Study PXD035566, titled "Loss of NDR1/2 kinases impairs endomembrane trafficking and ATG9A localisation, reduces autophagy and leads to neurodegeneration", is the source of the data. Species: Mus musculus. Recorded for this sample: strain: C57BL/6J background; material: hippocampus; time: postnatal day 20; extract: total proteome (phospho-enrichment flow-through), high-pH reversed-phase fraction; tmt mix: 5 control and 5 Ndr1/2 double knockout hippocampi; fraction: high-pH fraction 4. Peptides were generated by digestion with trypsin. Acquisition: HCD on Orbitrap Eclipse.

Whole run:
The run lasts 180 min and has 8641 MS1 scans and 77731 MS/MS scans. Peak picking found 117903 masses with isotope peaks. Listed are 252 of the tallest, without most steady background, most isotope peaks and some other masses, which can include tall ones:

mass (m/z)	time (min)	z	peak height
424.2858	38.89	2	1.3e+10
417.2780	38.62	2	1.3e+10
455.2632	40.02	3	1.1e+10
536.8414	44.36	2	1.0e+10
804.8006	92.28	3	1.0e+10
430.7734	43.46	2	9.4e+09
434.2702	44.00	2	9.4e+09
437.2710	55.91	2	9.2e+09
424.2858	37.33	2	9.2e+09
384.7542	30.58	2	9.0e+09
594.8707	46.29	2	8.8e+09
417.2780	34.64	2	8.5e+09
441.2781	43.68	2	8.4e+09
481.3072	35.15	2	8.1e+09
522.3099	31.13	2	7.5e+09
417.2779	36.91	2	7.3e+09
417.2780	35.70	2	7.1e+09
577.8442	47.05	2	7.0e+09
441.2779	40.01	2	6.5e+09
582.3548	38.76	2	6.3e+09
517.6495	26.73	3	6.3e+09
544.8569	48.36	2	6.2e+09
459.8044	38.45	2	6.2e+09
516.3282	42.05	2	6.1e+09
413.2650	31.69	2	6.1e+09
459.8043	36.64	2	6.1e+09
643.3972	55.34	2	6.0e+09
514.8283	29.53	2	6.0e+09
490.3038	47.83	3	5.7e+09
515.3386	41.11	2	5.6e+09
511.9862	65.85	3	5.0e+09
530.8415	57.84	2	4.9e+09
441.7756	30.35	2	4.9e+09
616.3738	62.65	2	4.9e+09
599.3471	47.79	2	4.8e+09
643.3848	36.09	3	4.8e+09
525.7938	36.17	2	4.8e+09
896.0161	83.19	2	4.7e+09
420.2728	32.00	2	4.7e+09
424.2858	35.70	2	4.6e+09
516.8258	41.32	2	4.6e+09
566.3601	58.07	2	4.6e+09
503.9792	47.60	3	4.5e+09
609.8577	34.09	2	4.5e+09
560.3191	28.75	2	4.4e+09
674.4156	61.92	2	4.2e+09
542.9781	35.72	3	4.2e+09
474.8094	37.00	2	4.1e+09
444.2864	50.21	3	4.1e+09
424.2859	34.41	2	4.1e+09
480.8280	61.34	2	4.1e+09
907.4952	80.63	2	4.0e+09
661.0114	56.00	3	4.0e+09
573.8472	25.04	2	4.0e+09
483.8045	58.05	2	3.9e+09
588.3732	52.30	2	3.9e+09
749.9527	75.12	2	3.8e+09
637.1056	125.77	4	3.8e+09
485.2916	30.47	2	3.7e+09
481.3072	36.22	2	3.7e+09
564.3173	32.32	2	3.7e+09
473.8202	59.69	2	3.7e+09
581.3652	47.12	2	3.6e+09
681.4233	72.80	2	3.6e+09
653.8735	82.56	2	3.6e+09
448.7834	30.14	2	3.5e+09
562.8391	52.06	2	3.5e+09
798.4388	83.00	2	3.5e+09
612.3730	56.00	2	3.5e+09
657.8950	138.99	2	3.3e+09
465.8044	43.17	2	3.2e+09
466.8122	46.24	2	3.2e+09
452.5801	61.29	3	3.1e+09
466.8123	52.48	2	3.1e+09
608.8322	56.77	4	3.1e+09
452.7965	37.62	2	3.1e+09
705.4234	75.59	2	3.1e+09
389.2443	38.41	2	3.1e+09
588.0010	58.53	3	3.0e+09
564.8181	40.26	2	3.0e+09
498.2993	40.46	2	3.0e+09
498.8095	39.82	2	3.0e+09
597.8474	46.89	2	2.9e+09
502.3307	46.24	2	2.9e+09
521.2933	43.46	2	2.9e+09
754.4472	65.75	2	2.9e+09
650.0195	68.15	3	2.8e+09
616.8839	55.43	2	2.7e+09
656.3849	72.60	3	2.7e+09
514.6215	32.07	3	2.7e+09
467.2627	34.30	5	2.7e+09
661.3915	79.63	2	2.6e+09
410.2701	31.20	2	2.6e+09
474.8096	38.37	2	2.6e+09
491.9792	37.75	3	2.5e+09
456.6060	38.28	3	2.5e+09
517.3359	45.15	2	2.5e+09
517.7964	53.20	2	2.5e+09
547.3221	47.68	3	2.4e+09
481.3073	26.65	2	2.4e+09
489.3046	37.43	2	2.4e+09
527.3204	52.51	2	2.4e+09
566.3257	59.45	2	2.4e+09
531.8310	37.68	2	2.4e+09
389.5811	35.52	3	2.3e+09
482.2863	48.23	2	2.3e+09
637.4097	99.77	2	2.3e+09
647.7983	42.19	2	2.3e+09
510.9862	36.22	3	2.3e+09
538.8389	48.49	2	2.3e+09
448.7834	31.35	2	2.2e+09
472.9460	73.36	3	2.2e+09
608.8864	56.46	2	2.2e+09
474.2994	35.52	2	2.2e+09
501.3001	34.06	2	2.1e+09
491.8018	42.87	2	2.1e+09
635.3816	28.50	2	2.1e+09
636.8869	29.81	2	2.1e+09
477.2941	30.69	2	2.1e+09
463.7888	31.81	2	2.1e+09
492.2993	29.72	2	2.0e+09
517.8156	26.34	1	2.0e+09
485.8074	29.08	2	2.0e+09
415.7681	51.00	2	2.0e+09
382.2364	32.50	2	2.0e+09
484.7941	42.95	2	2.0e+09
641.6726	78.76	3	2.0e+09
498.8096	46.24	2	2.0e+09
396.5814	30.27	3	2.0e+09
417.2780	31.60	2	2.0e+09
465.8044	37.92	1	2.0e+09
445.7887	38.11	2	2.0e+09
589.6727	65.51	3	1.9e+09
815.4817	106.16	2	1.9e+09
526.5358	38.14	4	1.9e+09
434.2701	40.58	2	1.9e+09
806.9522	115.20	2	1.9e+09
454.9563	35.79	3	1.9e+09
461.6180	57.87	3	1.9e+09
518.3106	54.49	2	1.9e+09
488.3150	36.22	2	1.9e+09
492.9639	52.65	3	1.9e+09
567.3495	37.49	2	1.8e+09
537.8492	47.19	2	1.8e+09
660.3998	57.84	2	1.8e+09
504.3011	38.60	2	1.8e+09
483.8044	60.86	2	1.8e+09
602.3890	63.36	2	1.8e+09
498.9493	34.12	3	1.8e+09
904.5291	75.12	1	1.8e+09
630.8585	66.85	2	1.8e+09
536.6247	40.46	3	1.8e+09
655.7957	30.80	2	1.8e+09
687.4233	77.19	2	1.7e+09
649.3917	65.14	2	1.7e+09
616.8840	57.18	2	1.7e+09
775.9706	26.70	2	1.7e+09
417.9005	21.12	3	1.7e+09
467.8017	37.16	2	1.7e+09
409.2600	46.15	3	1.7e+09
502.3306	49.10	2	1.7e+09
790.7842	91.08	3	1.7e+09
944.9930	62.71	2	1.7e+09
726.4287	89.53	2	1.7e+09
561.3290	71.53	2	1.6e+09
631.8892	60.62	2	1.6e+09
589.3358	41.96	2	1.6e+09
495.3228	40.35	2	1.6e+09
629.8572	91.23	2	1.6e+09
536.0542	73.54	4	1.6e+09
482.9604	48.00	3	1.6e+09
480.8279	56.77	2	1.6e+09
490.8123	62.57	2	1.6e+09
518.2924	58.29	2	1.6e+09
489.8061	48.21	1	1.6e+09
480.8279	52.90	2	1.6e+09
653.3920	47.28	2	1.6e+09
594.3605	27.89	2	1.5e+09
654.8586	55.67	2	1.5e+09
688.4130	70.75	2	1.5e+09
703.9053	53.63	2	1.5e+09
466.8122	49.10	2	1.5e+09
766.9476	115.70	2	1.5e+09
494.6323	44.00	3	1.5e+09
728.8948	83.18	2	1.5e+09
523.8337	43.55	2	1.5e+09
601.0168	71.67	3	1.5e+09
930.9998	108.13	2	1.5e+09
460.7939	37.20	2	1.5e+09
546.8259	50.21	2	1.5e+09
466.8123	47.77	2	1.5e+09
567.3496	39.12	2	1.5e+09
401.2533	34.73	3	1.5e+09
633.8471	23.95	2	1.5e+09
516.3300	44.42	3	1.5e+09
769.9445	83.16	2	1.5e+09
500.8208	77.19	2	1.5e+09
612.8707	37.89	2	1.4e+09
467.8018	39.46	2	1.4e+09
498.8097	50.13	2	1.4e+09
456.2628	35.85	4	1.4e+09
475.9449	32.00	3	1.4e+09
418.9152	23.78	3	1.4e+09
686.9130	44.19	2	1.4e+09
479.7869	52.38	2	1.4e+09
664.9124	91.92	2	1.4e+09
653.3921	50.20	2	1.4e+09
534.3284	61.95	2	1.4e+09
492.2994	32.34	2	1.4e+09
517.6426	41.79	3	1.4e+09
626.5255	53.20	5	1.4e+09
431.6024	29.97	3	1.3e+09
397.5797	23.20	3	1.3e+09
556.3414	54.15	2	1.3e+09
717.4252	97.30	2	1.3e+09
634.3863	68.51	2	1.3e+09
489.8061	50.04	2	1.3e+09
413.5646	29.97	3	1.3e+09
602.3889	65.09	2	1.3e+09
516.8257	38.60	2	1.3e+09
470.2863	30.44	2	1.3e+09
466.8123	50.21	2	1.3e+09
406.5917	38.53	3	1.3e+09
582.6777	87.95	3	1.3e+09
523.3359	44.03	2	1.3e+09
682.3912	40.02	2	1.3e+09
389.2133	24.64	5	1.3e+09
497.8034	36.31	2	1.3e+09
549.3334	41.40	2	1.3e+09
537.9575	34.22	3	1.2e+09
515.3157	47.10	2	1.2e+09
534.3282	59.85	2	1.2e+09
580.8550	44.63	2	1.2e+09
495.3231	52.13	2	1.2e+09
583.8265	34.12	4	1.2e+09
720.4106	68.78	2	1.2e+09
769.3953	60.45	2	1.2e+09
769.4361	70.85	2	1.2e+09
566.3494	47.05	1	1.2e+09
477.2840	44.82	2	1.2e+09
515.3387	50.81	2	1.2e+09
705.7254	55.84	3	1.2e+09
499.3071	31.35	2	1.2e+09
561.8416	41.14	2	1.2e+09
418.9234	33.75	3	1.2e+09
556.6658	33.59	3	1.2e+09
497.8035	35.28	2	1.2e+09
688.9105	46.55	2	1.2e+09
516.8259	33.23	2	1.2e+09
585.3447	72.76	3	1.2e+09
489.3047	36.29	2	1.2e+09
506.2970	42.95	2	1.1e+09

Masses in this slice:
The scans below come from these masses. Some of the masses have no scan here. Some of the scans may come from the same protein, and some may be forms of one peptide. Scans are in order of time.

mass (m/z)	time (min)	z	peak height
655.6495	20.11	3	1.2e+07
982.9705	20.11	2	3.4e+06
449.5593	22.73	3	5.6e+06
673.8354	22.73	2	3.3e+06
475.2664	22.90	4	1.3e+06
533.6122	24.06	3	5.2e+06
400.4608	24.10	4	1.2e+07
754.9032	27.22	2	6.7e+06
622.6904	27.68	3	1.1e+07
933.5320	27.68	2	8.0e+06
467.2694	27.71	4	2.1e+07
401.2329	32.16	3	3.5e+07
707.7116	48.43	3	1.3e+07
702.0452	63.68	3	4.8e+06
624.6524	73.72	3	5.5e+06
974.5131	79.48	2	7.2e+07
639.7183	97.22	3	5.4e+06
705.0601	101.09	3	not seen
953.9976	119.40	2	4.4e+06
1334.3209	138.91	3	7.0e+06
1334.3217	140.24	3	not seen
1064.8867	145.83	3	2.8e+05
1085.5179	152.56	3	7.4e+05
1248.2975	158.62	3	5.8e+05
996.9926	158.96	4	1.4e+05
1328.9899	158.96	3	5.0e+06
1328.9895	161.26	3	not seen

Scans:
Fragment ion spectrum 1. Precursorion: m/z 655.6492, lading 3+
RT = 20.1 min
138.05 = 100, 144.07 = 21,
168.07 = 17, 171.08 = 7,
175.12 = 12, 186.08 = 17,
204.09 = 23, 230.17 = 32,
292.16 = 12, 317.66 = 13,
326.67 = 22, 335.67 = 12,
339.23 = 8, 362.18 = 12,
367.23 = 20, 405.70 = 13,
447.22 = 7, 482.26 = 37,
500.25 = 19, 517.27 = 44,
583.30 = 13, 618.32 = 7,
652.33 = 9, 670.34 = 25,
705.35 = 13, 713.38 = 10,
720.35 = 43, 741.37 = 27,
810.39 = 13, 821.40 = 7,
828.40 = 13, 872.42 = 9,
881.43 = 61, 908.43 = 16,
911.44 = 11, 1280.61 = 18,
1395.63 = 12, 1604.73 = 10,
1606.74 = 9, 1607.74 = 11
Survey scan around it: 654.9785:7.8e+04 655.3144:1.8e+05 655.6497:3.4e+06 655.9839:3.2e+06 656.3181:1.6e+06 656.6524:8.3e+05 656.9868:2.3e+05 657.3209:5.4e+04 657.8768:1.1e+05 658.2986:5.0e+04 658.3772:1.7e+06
Matched peaks:
* 175.12 = y1
* 517.27 = y5
* 618.32 = y6
* 705.35 = y7
* 1280.61 = y13
* 1395.63 = y14
* 367.23 = b1
* 482.26 = b2
* 583.30 = b3
* 292.16 = b3 2+
* 670.34 = b4
* 335.67 = b4 2+
* 741.37 = b5
* 828.40 = b6
* 500.25 = y5-NH3
* 652.33 = b4-H2O
* 326.67 = b4-H2O 2+
* 362.18 = b5-H2O 2+
* 810.39 = b6-H2O
* 405.70 = b6-H2O 2+
* 911.44 = b7-H2O
* 339.23 = a1
* 713.38 = a5
* 138.05 = oxonium HexNAc fragment
* 144.07 = oxonium HexNAc fragment
* 168.07 = oxonium HexNAc-2H2O
* 186.08 = oxonium HexNAc-H2O
* 204.09 = oxonium HexNAc
* 881.43 = Y0 2+
* 230.17 = whole tag
Best candidate: (+229.16)-HDTSASTQSTPASSR with O-linked sugar of composition HexNAc1 (+203.079 Da) (unlocalised)
Confidence in the match: 0.90

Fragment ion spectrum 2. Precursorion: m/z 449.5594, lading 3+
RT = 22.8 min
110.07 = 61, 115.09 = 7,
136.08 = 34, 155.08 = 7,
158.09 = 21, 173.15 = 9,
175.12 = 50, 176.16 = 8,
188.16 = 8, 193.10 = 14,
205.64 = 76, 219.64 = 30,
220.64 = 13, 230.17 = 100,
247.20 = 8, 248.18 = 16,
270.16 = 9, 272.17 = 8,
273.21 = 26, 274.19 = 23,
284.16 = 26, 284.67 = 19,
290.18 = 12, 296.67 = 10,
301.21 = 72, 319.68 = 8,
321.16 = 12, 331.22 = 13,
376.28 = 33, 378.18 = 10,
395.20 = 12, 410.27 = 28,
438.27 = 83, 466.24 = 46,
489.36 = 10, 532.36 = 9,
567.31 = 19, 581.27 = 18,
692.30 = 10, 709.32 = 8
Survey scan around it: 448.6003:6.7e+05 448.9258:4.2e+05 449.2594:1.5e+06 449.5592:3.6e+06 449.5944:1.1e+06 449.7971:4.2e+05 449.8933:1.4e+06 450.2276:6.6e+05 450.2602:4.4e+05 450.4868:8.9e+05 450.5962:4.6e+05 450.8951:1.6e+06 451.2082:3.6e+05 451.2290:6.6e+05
Matched peaks:
* 175.12 = y1
* 395.20 = y3
* 466.24 = y4
* 581.27 = y5
* 709.32 = y6
* 301.21 = b1
* 438.27 = b2
* 219.64 = b2 2+
* 567.31 = b3
* 284.16 = b3 2+
* 319.68 = b4 2+
* 158.09 = y1-NH3
* 321.16 = y2-NH3
* 378.18 = y3-NH3
* 692.30 = y6-NH3
* 273.21 = a1
* 410.27 = a2
* 110.07 = imm. H
* 136.08 = imm. Y
* 230.17 = whole tag
Best candidate: (+229.16)-AHEAQDAGYR
Confidence in the match: 0.99

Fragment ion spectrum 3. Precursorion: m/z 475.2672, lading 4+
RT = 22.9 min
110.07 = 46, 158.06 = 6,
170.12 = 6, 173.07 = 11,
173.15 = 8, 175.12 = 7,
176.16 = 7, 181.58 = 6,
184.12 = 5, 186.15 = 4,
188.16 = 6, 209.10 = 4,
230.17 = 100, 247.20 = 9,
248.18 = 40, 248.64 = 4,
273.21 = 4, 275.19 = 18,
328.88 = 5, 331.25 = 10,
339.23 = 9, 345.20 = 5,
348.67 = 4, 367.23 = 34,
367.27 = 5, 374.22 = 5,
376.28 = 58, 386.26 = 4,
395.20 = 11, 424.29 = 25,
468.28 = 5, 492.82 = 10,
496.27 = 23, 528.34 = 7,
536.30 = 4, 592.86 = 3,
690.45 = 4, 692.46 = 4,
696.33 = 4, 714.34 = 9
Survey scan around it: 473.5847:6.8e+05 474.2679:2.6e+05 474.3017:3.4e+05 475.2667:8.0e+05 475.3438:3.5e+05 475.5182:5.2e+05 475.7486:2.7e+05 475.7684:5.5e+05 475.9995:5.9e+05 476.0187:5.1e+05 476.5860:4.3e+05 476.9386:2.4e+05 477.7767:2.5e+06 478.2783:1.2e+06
Matched peaks:
* 376.28 = y1
* 367.27 = y2 2+
* 424.29 = y3 2+
* 492.82 = y4 2+
* 328.88 = y4 3+
* 528.34 = y5 2+
* 592.86 = y6 2+
* 367.23 = b1
* 184.12 = b1 2+
* 496.27 = b2
* 248.64 = b2 2+
* 714.34 = b3
* 696.33 = b3-H2O
* 348.67 = b3-H2O 2+
* 339.23 = a1
* 468.28 = a2
* 209.10 = int AH
* 110.07 = imm. H
* 230.17 = whole tag
Best candidate: (+229.16)-HEW(+31.99)EAHNK(+229.16)K(+229.16)
Confidence in the match: 0.90

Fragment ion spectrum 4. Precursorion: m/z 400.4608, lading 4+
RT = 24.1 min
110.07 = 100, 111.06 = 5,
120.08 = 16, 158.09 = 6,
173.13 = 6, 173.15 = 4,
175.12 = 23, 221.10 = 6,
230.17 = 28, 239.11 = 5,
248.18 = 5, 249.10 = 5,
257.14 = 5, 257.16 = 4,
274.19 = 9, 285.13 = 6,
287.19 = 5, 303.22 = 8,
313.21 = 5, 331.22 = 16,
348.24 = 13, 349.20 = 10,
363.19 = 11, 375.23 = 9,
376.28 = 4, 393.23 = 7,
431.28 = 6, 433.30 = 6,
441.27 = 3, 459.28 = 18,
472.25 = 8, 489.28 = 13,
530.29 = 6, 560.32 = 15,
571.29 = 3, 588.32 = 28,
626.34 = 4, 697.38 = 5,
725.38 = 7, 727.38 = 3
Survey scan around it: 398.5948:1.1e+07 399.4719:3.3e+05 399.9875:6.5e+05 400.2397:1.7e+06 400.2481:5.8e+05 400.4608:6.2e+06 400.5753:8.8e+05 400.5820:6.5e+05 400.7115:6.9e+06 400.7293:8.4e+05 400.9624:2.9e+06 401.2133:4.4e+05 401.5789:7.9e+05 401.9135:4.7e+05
Matched peaks:
* 175.12 = y1
* 274.19 = y2
* 375.23 = y3
* 489.28 = y4
* 626.34 = y5
* 727.38 = y6
* 331.22 = b1
* 459.28 = b2
* 588.32 = b3
* 725.38 = b4
* 363.19 = b4 2+
* 158.09 = y1-NH3
* 257.16 = y2-NH3
* 472.25 = y4-NH3
* 441.27 = b2-H2O
* 571.29 = b3-NH3
* 303.22 = a1
* 431.28 = a2
* 560.32 = a3
* 697.38 = a4
* 221.10 = int TH-H2O
* 239.11 = int TH
* 257.14 = int HF-CO
* 285.13 = int HF
* 110.07 = imm. H
* 120.08 = imm. F
* 230.17 = whole tag
Best candidate: (+229.16)-TQEHFTHNTVR
Confidence in the match: 0.99

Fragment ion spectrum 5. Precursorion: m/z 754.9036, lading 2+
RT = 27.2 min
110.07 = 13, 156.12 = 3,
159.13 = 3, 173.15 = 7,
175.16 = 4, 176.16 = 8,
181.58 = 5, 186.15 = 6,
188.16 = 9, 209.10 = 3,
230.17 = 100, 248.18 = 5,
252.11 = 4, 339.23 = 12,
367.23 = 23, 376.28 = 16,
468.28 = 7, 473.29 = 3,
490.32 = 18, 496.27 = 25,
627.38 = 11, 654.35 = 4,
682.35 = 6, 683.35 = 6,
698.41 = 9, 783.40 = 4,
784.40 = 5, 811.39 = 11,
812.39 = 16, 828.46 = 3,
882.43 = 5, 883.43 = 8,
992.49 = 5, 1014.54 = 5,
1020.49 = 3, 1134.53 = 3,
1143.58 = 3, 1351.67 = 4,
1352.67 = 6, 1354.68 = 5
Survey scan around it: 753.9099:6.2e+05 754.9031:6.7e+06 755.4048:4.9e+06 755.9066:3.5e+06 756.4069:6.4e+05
Against scan 3, this peptide measures about 389.25 Da lighter. Shared peaks include scan 3's b1, b2 and y1.
Matched peaks:
* 376.28 = y1
* 490.32 = y2
* 627.38 = y3
* 698.41 = y4
* 367.23 = b1
* 496.27 = b2
* 682.35 = b3
* 811.39 = b4
* 882.43 = b5
* 473.29 = y2-NH3
* 339.23 = a1
* 468.28 = a2
* 654.35 = a3
* 783.40 = a4
* 209.10 = int AH
* 252.11 = int HN
* 110.07 = imm. H
* 230.17 = whole tag
Best candidate: (+229.16)-HEWEAHNK(+229.16)
Confidence in the match: 0.99

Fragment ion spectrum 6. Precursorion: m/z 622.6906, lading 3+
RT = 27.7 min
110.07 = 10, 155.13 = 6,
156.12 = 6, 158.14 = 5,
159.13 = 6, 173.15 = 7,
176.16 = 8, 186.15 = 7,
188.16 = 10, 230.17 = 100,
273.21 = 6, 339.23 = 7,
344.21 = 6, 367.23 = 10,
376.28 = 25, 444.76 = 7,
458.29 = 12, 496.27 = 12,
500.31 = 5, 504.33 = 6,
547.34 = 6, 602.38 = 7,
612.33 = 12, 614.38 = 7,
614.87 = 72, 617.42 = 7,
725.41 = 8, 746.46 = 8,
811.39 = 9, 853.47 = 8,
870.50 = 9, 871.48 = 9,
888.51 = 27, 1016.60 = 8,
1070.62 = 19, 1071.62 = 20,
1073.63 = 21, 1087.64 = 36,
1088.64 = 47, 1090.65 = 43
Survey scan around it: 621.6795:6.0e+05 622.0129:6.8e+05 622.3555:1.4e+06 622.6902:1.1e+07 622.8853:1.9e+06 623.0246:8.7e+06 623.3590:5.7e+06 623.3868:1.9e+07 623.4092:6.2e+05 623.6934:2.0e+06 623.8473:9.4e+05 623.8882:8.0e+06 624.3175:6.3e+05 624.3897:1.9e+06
Compared with scan 3, the neutral mass is about 31.99 Da lighter. Shared peaks include that scan's b1, b2 and y1.
Matched peaks:
* 376.28 = y1
* 367.23 = b1
* 496.27 = b2
* 811.39 = b4
* 339.23 = a1
* 110.07 = imm. H
* 230.17 = whole tag
Best candidate: (+229.16)-HEWEAHNK(+229.16)K(+229.16)
Confidence in the match: 0.90

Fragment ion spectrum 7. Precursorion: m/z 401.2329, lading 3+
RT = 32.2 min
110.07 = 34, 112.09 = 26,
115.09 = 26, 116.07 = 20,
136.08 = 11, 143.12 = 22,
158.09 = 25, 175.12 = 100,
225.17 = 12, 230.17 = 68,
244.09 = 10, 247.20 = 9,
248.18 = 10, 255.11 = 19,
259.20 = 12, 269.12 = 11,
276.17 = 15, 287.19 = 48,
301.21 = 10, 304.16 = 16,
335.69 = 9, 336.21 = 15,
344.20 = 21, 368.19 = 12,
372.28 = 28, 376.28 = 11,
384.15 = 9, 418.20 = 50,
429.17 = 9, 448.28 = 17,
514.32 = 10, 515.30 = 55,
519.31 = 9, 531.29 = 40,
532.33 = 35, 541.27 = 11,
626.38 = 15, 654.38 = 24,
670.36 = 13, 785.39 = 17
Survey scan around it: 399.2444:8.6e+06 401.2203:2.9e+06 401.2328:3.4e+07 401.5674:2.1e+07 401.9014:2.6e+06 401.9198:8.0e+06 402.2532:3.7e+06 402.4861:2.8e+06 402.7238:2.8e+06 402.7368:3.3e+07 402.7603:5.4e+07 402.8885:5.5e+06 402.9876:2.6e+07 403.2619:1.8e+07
Matched peaks:
* 175.12 = y1
* 304.16 = y2
* 418.20 = y3
* 531.29 = y4
* 344.20 = y5 2+
* 287.19 = b1
* 515.30 = b3
* 336.21 = b4 2+
* 158.09 = y1-NH3
* 670.36 = y5-NH3
* 335.69 = y5-NH3 2+
* 785.39 = y6-NH3
* 654.38 = b4-NH3
* 259.20 = a1
* 372.28 = a2
* 244.09 = int NE
* 112.09 = imm. R-NH3
* 230.17 = whole tag
Best candidate: (+229.16)-GLDRINER
Confidence in the match: 0.99

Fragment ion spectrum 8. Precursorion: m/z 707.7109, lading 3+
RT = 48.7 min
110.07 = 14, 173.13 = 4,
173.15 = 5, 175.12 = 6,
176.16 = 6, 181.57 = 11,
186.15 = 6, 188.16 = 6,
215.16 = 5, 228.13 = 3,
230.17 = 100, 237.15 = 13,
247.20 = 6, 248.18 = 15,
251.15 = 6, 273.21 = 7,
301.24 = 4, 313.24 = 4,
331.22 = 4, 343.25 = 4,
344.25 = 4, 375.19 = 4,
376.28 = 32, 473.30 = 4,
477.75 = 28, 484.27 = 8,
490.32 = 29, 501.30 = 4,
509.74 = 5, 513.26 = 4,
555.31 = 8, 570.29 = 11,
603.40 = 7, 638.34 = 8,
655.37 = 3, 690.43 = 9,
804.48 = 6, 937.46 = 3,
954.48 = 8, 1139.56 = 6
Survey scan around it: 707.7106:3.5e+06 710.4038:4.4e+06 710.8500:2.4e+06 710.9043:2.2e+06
Matched peaks:
* 376.28 = y1
* 490.32 = y2
* 603.40 = y3
* 690.43 = y4
* 804.48 = y5
* 501.30 = b2
* 251.15 = b2 2+
* 509.74 = b7 2+
* 484.27 = b2-NH3
* 555.31 = b3-NH3
* 655.37 = b4-CH4SO
* 954.48 = b7-CH4SO
* 1139.56 = b9-CH4SO
* 230.17 = whole tag
Best candidate: (+229.16)-RDAM(+15.99)PSDANLNSINK(+229.16) with an M+1 precursor
Confidence in the match: 0.90
Runners-up: (+229.16)-RDAMP(+15.99)SDANLNSINK(+229.16) with an M+1 precursor 0.05

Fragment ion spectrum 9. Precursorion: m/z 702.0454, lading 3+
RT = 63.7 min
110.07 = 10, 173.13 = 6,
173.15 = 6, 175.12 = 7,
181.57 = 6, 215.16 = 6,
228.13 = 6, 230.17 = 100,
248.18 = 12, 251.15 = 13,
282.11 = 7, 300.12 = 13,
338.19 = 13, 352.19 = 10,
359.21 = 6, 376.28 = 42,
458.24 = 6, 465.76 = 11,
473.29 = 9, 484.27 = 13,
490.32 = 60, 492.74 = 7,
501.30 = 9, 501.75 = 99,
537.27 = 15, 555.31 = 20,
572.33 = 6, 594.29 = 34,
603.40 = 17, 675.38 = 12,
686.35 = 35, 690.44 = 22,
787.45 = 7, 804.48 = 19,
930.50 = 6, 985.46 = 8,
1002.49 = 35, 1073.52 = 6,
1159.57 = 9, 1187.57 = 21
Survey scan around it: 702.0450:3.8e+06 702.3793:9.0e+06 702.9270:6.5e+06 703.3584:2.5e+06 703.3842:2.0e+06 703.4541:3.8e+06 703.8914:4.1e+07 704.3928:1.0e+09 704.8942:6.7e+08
Matched peaks:
* 376.28 = y1
* 490.32 = y2
* 603.40 = y3
* 690.44 = y4
* 804.48 = y5
* 501.30 = b2
* 251.15 = b2 2+
* 572.33 = b3
* 352.19 = b4 2+
* 1002.49 = b7
* 501.75 = b7 2+
* 1073.52 = b8
* 537.27 = b8 2+
* 1187.57 = b9
* 594.29 = b9 2+
* 473.29 = y2-NH3
* 787.45 = y5-NH3
* 484.27 = b2-NH3
* 555.31 = b3-NH3
* 686.35 = b4-NH3
* 985.46 = b7-NH3
* 492.74 = b7-H2O 2+
* 1159.57 = a9
* 228.13 = int NL
* 282.11 = int PSD-H2O
* 300.12 = int PSD
* 230.17 = whole tag
Best candidate: (+229.16)-RDAMPSDANLNSINK(+229.16)
Confidence in the match: 0.99

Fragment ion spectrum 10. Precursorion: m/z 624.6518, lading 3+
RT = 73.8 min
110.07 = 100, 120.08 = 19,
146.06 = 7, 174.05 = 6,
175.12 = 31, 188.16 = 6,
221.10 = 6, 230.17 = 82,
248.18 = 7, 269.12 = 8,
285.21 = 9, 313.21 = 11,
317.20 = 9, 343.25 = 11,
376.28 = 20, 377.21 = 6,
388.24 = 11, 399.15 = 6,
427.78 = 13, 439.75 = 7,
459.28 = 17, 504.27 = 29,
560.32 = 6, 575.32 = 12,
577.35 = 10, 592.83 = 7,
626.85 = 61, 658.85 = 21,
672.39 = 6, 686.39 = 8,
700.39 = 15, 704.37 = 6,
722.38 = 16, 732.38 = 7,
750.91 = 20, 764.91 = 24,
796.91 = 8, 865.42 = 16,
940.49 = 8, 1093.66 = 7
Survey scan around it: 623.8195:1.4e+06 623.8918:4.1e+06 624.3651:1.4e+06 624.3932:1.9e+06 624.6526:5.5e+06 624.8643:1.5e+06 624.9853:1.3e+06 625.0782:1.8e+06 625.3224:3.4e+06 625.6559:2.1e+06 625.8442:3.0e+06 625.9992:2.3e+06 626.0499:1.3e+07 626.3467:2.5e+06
Matched peaks:
* 175.12 = y1
* 575.32 = y5
* 722.38 = y6
* 439.75 = y7 2+
* 504.27 = y8 2+
* 317.20 = b1
* 388.24 = b2
* 459.28 = b3
* 560.32 = b4
* 865.42 = b6
* 704.37 = y6-H2O
* 732.38 = b5-H2O
* 120.08 = imm. F
* 230.17 = whole tag
Best candidate: (+229.16)-SAATW(+3.99)DERFSALER
Confidence in the match: 0.90

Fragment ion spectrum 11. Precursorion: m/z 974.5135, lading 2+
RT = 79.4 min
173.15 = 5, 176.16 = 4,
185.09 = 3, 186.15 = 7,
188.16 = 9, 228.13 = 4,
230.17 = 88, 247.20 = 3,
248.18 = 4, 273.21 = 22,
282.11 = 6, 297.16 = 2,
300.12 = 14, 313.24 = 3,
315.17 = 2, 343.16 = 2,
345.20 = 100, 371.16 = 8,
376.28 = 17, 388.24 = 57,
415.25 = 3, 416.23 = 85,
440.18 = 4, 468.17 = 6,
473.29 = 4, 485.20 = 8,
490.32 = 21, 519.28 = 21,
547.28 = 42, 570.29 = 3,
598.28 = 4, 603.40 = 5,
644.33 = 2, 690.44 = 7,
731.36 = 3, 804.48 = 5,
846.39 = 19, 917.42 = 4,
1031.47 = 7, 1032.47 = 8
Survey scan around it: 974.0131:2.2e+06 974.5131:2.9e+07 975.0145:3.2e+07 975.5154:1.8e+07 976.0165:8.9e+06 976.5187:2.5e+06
Compared with scan 9, the neutral mass is about 156.10 Da lighter. The peaks in common include scan 9's y1, y2, y3, y4 and y5. Shifted by that mass: that scan's b2 to 345.20 (b1 here), b3 to 416.23 (b2 here), b7 to 846.39 (b6 here), b8 to 917.42 (b7 here), b9 to 1031.47 (b8 here).
Matched peaks:
* 376.28 = y1
* 490.32 = y2
* 603.40 = y3
* 690.44 = y4
* 804.48 = y5
* 345.20 = b1
* 416.23 = b2
* 547.28 = b3
* 644.33 = b4
* 731.36 = b5
* 846.39 = b6
* 917.42 = b7
* 1031.47 = b8
* 473.29 = y2-NH3
* 388.24 = a2
* 519.28 = a3
* 185.09 = int PS
* 228.13 = int NL
* 282.11 = int PSD-H2O
* 297.16 = int LNS-H2O
* 300.12 = int PSD
* 315.17 = int LNS
* 371.16 = int PSDA
* 485.20 = int PSDAN
* 598.28 = int PSDANL
* 230.17 = whole tag
* 1032.47 = b8 M+1
Best candidate: (+229.16)-DAMPSDANLNSINK(+229.16)
Confidence in the match: 0.99

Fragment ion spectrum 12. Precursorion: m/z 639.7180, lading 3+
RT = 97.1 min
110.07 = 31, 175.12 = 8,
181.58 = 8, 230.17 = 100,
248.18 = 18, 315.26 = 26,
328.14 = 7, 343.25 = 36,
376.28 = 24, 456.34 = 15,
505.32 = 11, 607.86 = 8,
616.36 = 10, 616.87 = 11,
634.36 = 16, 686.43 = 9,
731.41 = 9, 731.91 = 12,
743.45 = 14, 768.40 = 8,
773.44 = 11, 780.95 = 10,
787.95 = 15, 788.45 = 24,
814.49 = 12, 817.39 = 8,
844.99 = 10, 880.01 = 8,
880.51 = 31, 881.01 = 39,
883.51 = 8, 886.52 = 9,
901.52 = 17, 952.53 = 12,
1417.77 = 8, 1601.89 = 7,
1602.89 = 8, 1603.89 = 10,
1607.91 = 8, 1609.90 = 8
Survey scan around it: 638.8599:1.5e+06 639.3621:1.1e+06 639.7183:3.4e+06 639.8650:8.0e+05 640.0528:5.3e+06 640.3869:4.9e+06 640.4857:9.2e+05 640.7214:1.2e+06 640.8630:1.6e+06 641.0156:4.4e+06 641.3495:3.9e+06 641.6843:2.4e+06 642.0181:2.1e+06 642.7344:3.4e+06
Matched peaks:
* 376.28 = y1
* 505.32 = y2
* 634.36 = y3
* 616.36 = y9 2+
* 731.41 = y11 2+
* 787.95 = y12 2+
* 343.25 = b1
* 456.34 = b2
* 686.43 = b4
* 743.45 = b5
* 814.49 = b6
* 901.52 = b7
* 773.44 = y4-NH3
* 886.52 = y5-NH3
* 883.51 = b7-H2O
* 315.26 = a1
* 230.17 = whole tag
* 616.87 = y9 2+ M+1
* 731.91 = y11 2+ M+1
* 788.45 = y12 2+ M+1
Best candidate: (+229.16)-IITEGASILRQ(+0.98)EK(+229.16)
Confidence in the match: 0.99

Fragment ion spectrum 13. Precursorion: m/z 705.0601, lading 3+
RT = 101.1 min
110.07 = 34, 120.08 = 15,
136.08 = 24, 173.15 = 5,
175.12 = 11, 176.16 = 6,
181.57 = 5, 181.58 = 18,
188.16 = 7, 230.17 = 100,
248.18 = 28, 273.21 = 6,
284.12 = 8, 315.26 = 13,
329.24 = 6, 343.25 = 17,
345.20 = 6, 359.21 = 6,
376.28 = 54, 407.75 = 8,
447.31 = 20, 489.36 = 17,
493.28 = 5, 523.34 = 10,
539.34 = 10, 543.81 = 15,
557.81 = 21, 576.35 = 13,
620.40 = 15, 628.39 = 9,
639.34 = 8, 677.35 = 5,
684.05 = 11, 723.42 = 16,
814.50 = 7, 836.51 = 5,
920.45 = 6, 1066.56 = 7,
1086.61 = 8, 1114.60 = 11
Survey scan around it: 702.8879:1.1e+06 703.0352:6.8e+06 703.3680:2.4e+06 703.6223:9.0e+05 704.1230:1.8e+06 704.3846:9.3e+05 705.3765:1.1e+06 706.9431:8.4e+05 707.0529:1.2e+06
Matched peaks:
* 376.28 = y1
* 447.31 = y2
* 576.35 = y3
* 723.42 = y4
* 836.51 = y5
* 343.25 = b1
* 814.50 = b5
* 407.75 = b5 2+
* 493.28 = b7 2+
* 1114.60 = b8
* 557.81 = b8 2+
* 639.34 = b9 2+
* 315.26 = a1
* 1086.61 = a8
* 120.08 = imm. F
* 136.08 = imm. Y
* 230.17 = whole tag
Best candidate: (+229.16)-LRLSDGNEYLFQ(+0.98)AK(+229.16)
Confidence in the match: 0.99

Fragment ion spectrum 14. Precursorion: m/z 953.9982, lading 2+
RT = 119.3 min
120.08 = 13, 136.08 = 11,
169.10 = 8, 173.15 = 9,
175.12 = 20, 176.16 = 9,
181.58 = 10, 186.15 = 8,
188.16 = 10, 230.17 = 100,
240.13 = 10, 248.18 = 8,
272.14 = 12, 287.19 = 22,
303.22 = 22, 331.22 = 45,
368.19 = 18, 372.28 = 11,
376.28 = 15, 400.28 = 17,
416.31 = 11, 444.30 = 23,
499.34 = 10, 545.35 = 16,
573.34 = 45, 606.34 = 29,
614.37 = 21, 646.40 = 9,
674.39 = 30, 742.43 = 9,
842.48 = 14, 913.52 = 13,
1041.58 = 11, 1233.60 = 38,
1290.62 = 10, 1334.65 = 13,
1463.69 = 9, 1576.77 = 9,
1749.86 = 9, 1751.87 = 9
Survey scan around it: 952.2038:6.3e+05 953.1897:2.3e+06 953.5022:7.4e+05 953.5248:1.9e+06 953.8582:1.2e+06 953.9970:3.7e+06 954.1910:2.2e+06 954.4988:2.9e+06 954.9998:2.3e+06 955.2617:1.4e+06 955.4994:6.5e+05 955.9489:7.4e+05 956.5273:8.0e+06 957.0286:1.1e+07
Matched peaks:
* 175.12 = y1
* 606.34 = y5
* 1233.60 = y11
* 1334.65 = y12
* 1463.69 = y13
* 1576.77 = y14
* 331.22 = b1
* 444.30 = b2
* 573.34 = b3
* 674.39 = b4
* 842.48 = b6
* 913.52 = b7
* 1041.58 = b8
* 272.14 = y2-NH3
* 303.22 = a1
* 416.31 = a2
* 545.35 = a3
* 646.40 = a4
* 169.10 = int PA
* 240.13 = int PAA
* 368.19 = int PAAQ
* 120.08 = imm. F
* 230.17 = whole tag
Best candidate: (+229.16)-TLETPAAQMEGFLNR
Confidence in the match: 0.99

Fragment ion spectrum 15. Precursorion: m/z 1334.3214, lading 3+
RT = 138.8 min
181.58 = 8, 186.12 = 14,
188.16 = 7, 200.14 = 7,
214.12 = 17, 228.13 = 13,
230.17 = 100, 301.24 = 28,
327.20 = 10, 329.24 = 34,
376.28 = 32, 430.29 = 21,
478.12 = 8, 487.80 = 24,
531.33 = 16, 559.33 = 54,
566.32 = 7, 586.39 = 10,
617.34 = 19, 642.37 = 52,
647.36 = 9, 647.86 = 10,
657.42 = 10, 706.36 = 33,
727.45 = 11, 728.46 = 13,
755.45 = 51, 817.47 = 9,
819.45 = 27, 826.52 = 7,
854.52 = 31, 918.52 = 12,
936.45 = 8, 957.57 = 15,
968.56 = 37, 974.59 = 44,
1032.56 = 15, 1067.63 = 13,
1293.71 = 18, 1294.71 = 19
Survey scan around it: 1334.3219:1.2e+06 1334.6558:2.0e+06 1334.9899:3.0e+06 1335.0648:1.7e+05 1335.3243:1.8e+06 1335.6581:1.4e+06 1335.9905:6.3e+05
Matched peaks:
* 376.28 = y1
* 974.59 = y8
* 487.80 = y8 2+
* 1293.71 = y11
* 647.36 = y11 2+
* 329.24 = b1
* 430.29 = b2
* 559.33 = b3
* 706.36 = b4
* 819.45 = b5
* 918.52 = b6
* 1032.56 = b7
* 586.39 = y3-NH3
* 657.42 = y4-NH3
* 728.46 = y5-NH3
* 957.57 = y8-NH3
* 642.37 = b4-CH4SO
* 755.45 = b5-CH4SO
* 854.52 = b6-CH4SO
* 968.56 = b7-CH4SO
* 1067.63 = b8-CH4SO
* 301.24 = a1
* 531.33 = a3
* 186.12 = int VN-CO
* 200.14 = int LN-CO
* 214.12 = int VN
* 228.13 = int LN
* 327.20 = int LVN
* 478.12 = int C(+57.02)SDD
* 230.17 = whole tag
* 647.86 = y11 2+ M+1
* 1294.71 = y11 M+1
Best candidate: (+229.16)-VTEM(+15.99)LVNVLNIC(+57.02)SDDELGSEEDGFDGATAAARK(+229.16)
Confidence in the match: 0.90

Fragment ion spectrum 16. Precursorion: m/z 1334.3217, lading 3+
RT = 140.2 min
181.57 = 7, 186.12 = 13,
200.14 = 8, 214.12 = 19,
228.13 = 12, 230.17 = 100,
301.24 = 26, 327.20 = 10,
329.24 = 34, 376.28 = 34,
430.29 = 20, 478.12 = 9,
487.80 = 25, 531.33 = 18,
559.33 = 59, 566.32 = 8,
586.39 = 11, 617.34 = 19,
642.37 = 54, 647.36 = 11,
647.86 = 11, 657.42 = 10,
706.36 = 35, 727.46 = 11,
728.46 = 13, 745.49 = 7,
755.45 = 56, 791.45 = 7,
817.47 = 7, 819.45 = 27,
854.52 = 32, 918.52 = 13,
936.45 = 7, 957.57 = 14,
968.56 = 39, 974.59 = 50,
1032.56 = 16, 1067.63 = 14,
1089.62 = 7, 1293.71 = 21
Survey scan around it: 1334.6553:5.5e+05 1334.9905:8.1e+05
The same precursor as scan 15. The peaks in common include scan 15's b5, b6, b7, y1, y8, y8 2+, y11 and y11 2+.
Matched peaks:
* 376.28 = y1
* 745.49 = y5
* 974.59 = y8
* 487.80 = y8 2+
* 1089.62 = y9
* 1293.71 = y11
* 647.36 = y11 2+
* 329.24 = b1
* 430.29 = b2
* 559.33 = b3
* 706.36 = b4
* 819.45 = b5
* 918.52 = b6
* 1032.56 = b7
* 586.39 = y3-NH3
* 657.42 = y4-NH3
* 728.46 = y5-NH3
* 957.57 = y8-NH3
* 642.37 = b4-CH4SO
* 755.45 = b5-CH4SO
* 854.52 = b6-CH4SO
* 968.56 = b7-CH4SO
* 1067.63 = b8-CH4SO
* 301.24 = a1
* 531.33 = a3
* 791.45 = a5
* 186.12 = int VN-CO
* 200.14 = int LN-CO
* 214.12 = int VN
* 228.13 = int LN
* 327.20 = int LVN
* 478.12 = int C(+57.02)SDD
* 230.17 = whole tag
* 647.86 = y11 2+ M+1
Best candidate: (+229.16)-VTEM(+15.99)LVNVLNIC(+57.02)SDDELGSEEDGFDGATAAARK(+229.16)
Confidence in the match: 0.90

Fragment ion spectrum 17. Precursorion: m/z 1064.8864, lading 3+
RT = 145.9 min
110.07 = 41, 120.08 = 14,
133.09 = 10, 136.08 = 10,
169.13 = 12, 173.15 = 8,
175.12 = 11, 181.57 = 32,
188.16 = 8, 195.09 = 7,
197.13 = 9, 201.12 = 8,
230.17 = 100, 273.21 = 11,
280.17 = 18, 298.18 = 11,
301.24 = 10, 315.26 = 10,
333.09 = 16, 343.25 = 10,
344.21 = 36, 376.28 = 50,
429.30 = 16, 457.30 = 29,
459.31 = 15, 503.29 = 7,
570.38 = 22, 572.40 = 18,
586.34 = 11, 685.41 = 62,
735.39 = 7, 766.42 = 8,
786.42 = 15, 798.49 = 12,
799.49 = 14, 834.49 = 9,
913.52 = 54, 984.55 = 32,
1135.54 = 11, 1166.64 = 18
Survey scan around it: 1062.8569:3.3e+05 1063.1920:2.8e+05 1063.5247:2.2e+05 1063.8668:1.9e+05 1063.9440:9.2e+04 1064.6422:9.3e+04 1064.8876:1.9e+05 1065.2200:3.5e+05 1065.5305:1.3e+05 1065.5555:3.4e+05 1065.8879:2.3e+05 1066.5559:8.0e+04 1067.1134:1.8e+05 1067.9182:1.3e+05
Matched peaks:
* 376.28 = y1
* 344.21 = b1
* 457.30 = b2
* 570.38 = b3
* 685.41 = b4
* 798.49 = b5
* 913.52 = b6
* 984.55 = b7
* 459.31 = y2-CH4SO
* 572.40 = y3-CH4SO
* 834.49 = y5-CH4SO
* 1166.64 = y8-CH4SO
* 429.30 = a2
* 169.13 = int PV-CO
* 195.09 = int HG
* 197.13 = int PV
* 201.12 = int VT
* 280.17 = int PVT-H2O
* 298.18 = int PVT
* 333.09 = int C(+57.02)GD
* 110.07 = imm. H
* 120.08 = imm. F
* 230.17 = whole tag
Best candidate: (+229.16)-NLLDIDAPVTVC(+57.02)GDIHGQFFDLM(+15.99)K(+229.16)
Confidence in the match: 0.90

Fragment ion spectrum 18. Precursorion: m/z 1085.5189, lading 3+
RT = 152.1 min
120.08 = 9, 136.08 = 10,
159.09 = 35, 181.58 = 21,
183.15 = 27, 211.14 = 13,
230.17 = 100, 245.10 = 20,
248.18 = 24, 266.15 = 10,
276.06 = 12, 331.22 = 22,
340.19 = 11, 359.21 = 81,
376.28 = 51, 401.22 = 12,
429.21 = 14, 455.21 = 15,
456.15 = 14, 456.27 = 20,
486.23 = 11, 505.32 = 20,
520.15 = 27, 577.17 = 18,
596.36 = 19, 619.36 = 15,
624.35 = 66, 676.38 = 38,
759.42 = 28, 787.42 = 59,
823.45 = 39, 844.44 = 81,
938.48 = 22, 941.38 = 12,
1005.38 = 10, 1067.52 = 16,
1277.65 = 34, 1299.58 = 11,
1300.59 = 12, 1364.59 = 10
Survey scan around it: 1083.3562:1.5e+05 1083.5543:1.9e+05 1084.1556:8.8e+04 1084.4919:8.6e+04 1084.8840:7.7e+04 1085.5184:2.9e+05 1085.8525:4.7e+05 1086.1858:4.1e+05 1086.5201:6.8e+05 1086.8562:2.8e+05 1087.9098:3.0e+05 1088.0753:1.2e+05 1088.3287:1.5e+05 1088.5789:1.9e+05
Matched peaks:
* 376.28 = y1
* 505.32 = y2
* 619.36 = y3
* 676.38 = y4
* 823.45 = y5
* 938.48 = y6
* 1067.52 = y7
* 1277.65 = y9
* 359.21 = b1
* 456.27 = b2
* 624.35 = b4
* 787.42 = b5
* 844.44 = b6
* 1299.58 = b10-CH4SO
* 331.22 = a1
* 596.36 = a4
* 759.42 = a5
* 183.15 = int PL-CO
* 211.14 = int PL
* 245.10 = int PM(+15.99)
* 266.15 = int PPA
* 276.06 = int C(+57.02)D
* 340.19 = int PLE
* 429.21 = int PPAY
* 455.21 = int DPLE
* 486.23 = int PPAYG
* 520.15 = int PM(+15.99)C(+57.02)D
* 120.08 = imm. F
* 136.08 = imm. Y
* 159.09 = imm. W
* 230.17 = whole tag
* 1300.59 = b10-CH4SO M+1
Best candidate: (+229.16)-EPPAYGPM(+15.99)C(+57.02)DILWSDPLEDFGNEK(+229.16)
Confidence in the match: 0.99

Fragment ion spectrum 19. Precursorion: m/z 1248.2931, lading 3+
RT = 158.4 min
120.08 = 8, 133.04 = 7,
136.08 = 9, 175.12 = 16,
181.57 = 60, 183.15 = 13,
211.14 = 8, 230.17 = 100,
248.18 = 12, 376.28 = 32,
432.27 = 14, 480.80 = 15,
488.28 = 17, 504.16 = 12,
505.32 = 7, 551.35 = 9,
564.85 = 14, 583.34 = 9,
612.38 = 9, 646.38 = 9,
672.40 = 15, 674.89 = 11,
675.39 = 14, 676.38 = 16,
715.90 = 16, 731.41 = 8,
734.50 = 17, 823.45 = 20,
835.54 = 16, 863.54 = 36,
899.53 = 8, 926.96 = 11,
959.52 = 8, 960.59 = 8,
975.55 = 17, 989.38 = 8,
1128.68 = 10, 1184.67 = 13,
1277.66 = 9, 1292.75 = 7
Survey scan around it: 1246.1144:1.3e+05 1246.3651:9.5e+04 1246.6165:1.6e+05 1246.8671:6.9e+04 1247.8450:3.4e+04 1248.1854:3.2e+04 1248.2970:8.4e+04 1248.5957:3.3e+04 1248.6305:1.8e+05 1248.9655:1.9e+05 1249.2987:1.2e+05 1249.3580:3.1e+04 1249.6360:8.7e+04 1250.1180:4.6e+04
Relative to scan 18, the neutral mass is about 488.32 Da heavier. The peaks in common include that scan's y1, y2, y4, y5 and y9.
Matched peaks:
* 376.28 = y1
* 505.32 = y2
* 676.38 = y4
* 823.45 = y5
* 1277.66 = y9
* 734.50 = b2
* 863.54 = b3
* 432.27 = b3 2+
* 960.59 = b4
* 480.80 = b4 2+
* 1128.68 = b6
* 564.85 = b6 2+
* 646.38 = b7 2+
* 674.89 = b8 2+
* 835.54 = a3
* 504.16 = int PMC(+57.02)D
* 120.08 = imm. F
* 133.04 = imm. C(cam)
* 136.08 = imm. Y
* 230.17 = whole tag
* 675.39 = b8 2+ M+1
Best candidate: (+229.16)-FK(+229.16)EPPAYGPMC(+57.02)DILWSDPLEDFGNEK(+229.16)
Confidence in the match: 0.90

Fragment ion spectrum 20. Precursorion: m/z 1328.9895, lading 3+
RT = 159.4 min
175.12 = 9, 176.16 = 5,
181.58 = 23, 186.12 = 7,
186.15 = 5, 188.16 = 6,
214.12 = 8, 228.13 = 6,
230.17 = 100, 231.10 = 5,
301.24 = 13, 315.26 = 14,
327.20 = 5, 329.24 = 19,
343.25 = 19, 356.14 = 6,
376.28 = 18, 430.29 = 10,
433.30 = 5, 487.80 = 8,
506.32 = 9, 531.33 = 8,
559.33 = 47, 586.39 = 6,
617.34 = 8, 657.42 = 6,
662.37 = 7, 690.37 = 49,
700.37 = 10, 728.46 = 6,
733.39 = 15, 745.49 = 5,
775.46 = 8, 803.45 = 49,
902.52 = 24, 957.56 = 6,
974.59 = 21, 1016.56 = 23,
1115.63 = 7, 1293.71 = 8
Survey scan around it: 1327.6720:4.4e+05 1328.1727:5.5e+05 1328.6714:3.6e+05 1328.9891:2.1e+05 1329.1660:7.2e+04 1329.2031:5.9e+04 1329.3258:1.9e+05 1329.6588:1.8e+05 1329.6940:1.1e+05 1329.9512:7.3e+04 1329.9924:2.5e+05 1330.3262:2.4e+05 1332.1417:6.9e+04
Relative to scan 15, the neutral mass is about 16.00 Da lighter. The peaks in common include scan 15's b1, b2, b3, y1, y8, y8 2+ and y11. Shifted by that mass: scan 15's b4 to 690.37, b5 to 803.45, b6 to 902.52, b7 to 1016.56.
Matched peaks:
* 376.28 = y1
* 745.49 = y5
* 974.59 = y8
* 487.80 = y8 2+
* 1293.71 = y11
* 329.24 = b1
* 430.29 = b2
* 559.33 = b3
* 690.37 = b4
* 803.45 = b5
* 902.52 = b6
* 1016.56 = b7
* 1115.63 = b8
* 586.39 = y3-NH3
* 657.42 = y4-NH3
* 728.46 = y5-NH3
* 957.56 = y8-NH3
* 301.24 = a1
* 531.33 = a3
* 662.37 = a4
* 775.46 = a5
* 186.12 = int VN-CO
* 214.12 = int VN
* 228.13 = int LN
* 231.10 = int TE
* 327.20 = int LVN
* 230.17 = whole tag
Best candidate: (+229.16)-VTEMLVNVLNIC(+57.02)SDDELGSEEDGFDGATAAARK(+229.16)
Confidence in the match: 0.90

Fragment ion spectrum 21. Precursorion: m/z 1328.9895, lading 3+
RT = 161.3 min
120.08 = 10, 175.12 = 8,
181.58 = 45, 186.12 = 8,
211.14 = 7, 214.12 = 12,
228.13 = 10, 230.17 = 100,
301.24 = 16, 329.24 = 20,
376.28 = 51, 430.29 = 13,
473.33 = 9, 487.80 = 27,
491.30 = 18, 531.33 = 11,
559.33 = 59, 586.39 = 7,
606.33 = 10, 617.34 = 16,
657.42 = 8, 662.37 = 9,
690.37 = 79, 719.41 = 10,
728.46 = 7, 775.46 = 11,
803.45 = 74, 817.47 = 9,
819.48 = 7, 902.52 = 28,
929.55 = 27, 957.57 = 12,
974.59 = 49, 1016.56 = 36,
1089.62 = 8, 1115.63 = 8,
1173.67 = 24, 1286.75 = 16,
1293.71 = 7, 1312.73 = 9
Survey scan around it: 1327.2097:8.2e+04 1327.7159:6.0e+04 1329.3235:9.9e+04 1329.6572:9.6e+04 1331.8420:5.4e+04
Same precursor as scan 20, but 2 min later. The peaks in common include that scan's b5, b6, b7, b8, y1, y8, y8 2+ and y11.
Matched peaks:
* 376.28 = y1
* 974.59 = y8
* 487.80 = y8 2+
* 1089.62 = y9
* 1293.71 = y11
* 329.24 = b1
* 430.29 = b2
* 559.33 = b3
* 690.37 = b4
* 803.45 = b5
* 902.52 = b6
* 1016.56 = b7
* 1115.63 = b8
* 586.39 = y3-NH3
* 657.42 = y4-NH3
* 728.46 = y5-NH3
* 957.57 = y8-NH3
* 301.24 = a1
* 531.33 = a3
* 662.37 = a4
* 775.46 = a5
* 186.12 = int VN-CO
* 214.12 = int VN
* 228.13 = int LN
* 120.08 = imm. F
* 230.17 = whole tag
Best candidate: (+229.16)-VTEMLVNVLNIC(+57.02)SDDELGSEEDGFDGATAAARK(+229.16)
Confidence in the match: 0.90

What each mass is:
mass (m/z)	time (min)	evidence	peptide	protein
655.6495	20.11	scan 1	(+229.16)-HDTSASTQSTPASSR with O-linked sugar of composition HexNAc1 (+203.079 Da); the site is not settled	Sptbn1
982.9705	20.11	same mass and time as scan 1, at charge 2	(+229.16)-HDTSASTQSTPASSR with O-linked sugar of composition HexNAc1 (+203.079 Da) (unlocalised)	Sptbn1
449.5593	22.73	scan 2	(+229.16)-AHEAQDAGYR	Ppp3ca (or a close relative)
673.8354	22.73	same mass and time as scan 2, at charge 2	(+229.16)-AHEAQDAGYR	Ppp3ca (or a close relative)
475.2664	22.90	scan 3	(+229.16)-HEW(+31.99)EAHNK(+229.16)K(+229.16)	Sptbn1
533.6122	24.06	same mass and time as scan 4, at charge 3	(+229.16)-TQEHFTHNTVR	Ppp3ca
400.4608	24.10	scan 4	(+229.16)-TQEHFTHNTVR	Ppp3ca
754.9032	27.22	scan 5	(+229.16)-HEWEAHNK(+229.16)	Sptbn1
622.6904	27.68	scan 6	(+229.16)-HEWEAHNK(+229.16)K(+229.16)	Sptbn1
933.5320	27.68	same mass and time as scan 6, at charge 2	(+229.16)-HEWEAHNK(+229.16)K(+229.16)	Sptbn1
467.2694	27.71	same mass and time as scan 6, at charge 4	(+229.16)-HEWEAHNK(+229.16)K(+229.16)	Sptbn1
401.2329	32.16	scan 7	(+229.16)-GLDRINER	Ppp3ca (or a close relative)
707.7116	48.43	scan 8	(+229.16)-RDAM(+15.99)PSDANLNSINK(+229.16) with an M+1 precursor (site uncertain)	Ppp3ca
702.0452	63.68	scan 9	(+229.16)-RDAMPSDANLNSINK(+229.16)	Ppp3ca
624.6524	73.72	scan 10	(+229.16)-SAATW(+3.99)DERFSALER	Sptbn1
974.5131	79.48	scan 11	(+229.16)-DAMPSDANLNSINK(+229.16)	Ppp3ca
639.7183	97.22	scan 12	(+229.16)-IITEGASILRQ(+0.98)EK(+229.16)	Ppp3ca
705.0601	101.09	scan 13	(+229.16)-LRLSDGNEYLFQ(+0.98)AK(+229.16)	Sptbn1
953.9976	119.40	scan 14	(+229.16)-TLETPAAQMEGFLNR	Sptbn1
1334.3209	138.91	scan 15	(+229.16)-VTEM(+15.99)LVNVLNIC(+57.02)SDDELGSEEDGFDGATAAARK(+229.16)	Ppp3ca
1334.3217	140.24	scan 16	(+229.16)-VTEM(+15.99)LVNVLNIC(+57.02)SDDELGSEEDGFDGATAAARK(+229.16)	Ppp3ca
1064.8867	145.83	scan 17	(+229.16)-NLLDIDAPVTVC(+57.02)GDIHGQFFDLM(+15.99)K(+229.16)	Ppp3ca
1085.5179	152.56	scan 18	(+229.16)-EPPAYGPM(+15.99)C(+57.02)DILWSDPLEDFGNEK(+229.16)	Ppp3ca
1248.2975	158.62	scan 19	(+229.16)-FK(+229.16)EPPAYGPMC(+57.02)DILWSDPLEDFGNEK(+229.16)	Ppp3ca
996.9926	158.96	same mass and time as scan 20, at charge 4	(+229.16)-VTEMLVNVLNIC(+57.02)SDDELGSEEDGFDGATAAARK(+229.16)	Ppp3ca
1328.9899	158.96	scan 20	(+229.16)-VTEMLVNVLNIC(+57.02)SDDELGSEEDGFDGATAAARK(+229.16)	Ppp3ca
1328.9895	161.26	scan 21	(+229.16)-VTEMLVNVLNIC(+57.02)SDDELGSEEDGFDGATAAARK(+229.16)	Ppp3ca

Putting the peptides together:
- Scans 1, 3, 5, 6, 10, 13 and 14: 6 peptides of Spectrin beta chain, non-erythrocytic 1 (Sptbn1, Q62261). These scans cover residues 2065-2078, 2191-2205, 2207-2215, 2276-2289 and 2310-2324 of its 2363 residues.
- Scans 2, 4, 7, 8, 9, 11, 12, 15, 16, 17, 18, 19, 20 and 21: 10 peptides of Protein phosphatase 3 catalytic subunit alpha (Ppp3ca, P63328). These scans cover residues 64-100, 218-254, 280-289, 361-393, 475-482 and 487-501 of its 521 residues. 2 of the peptides could also come from a close relative.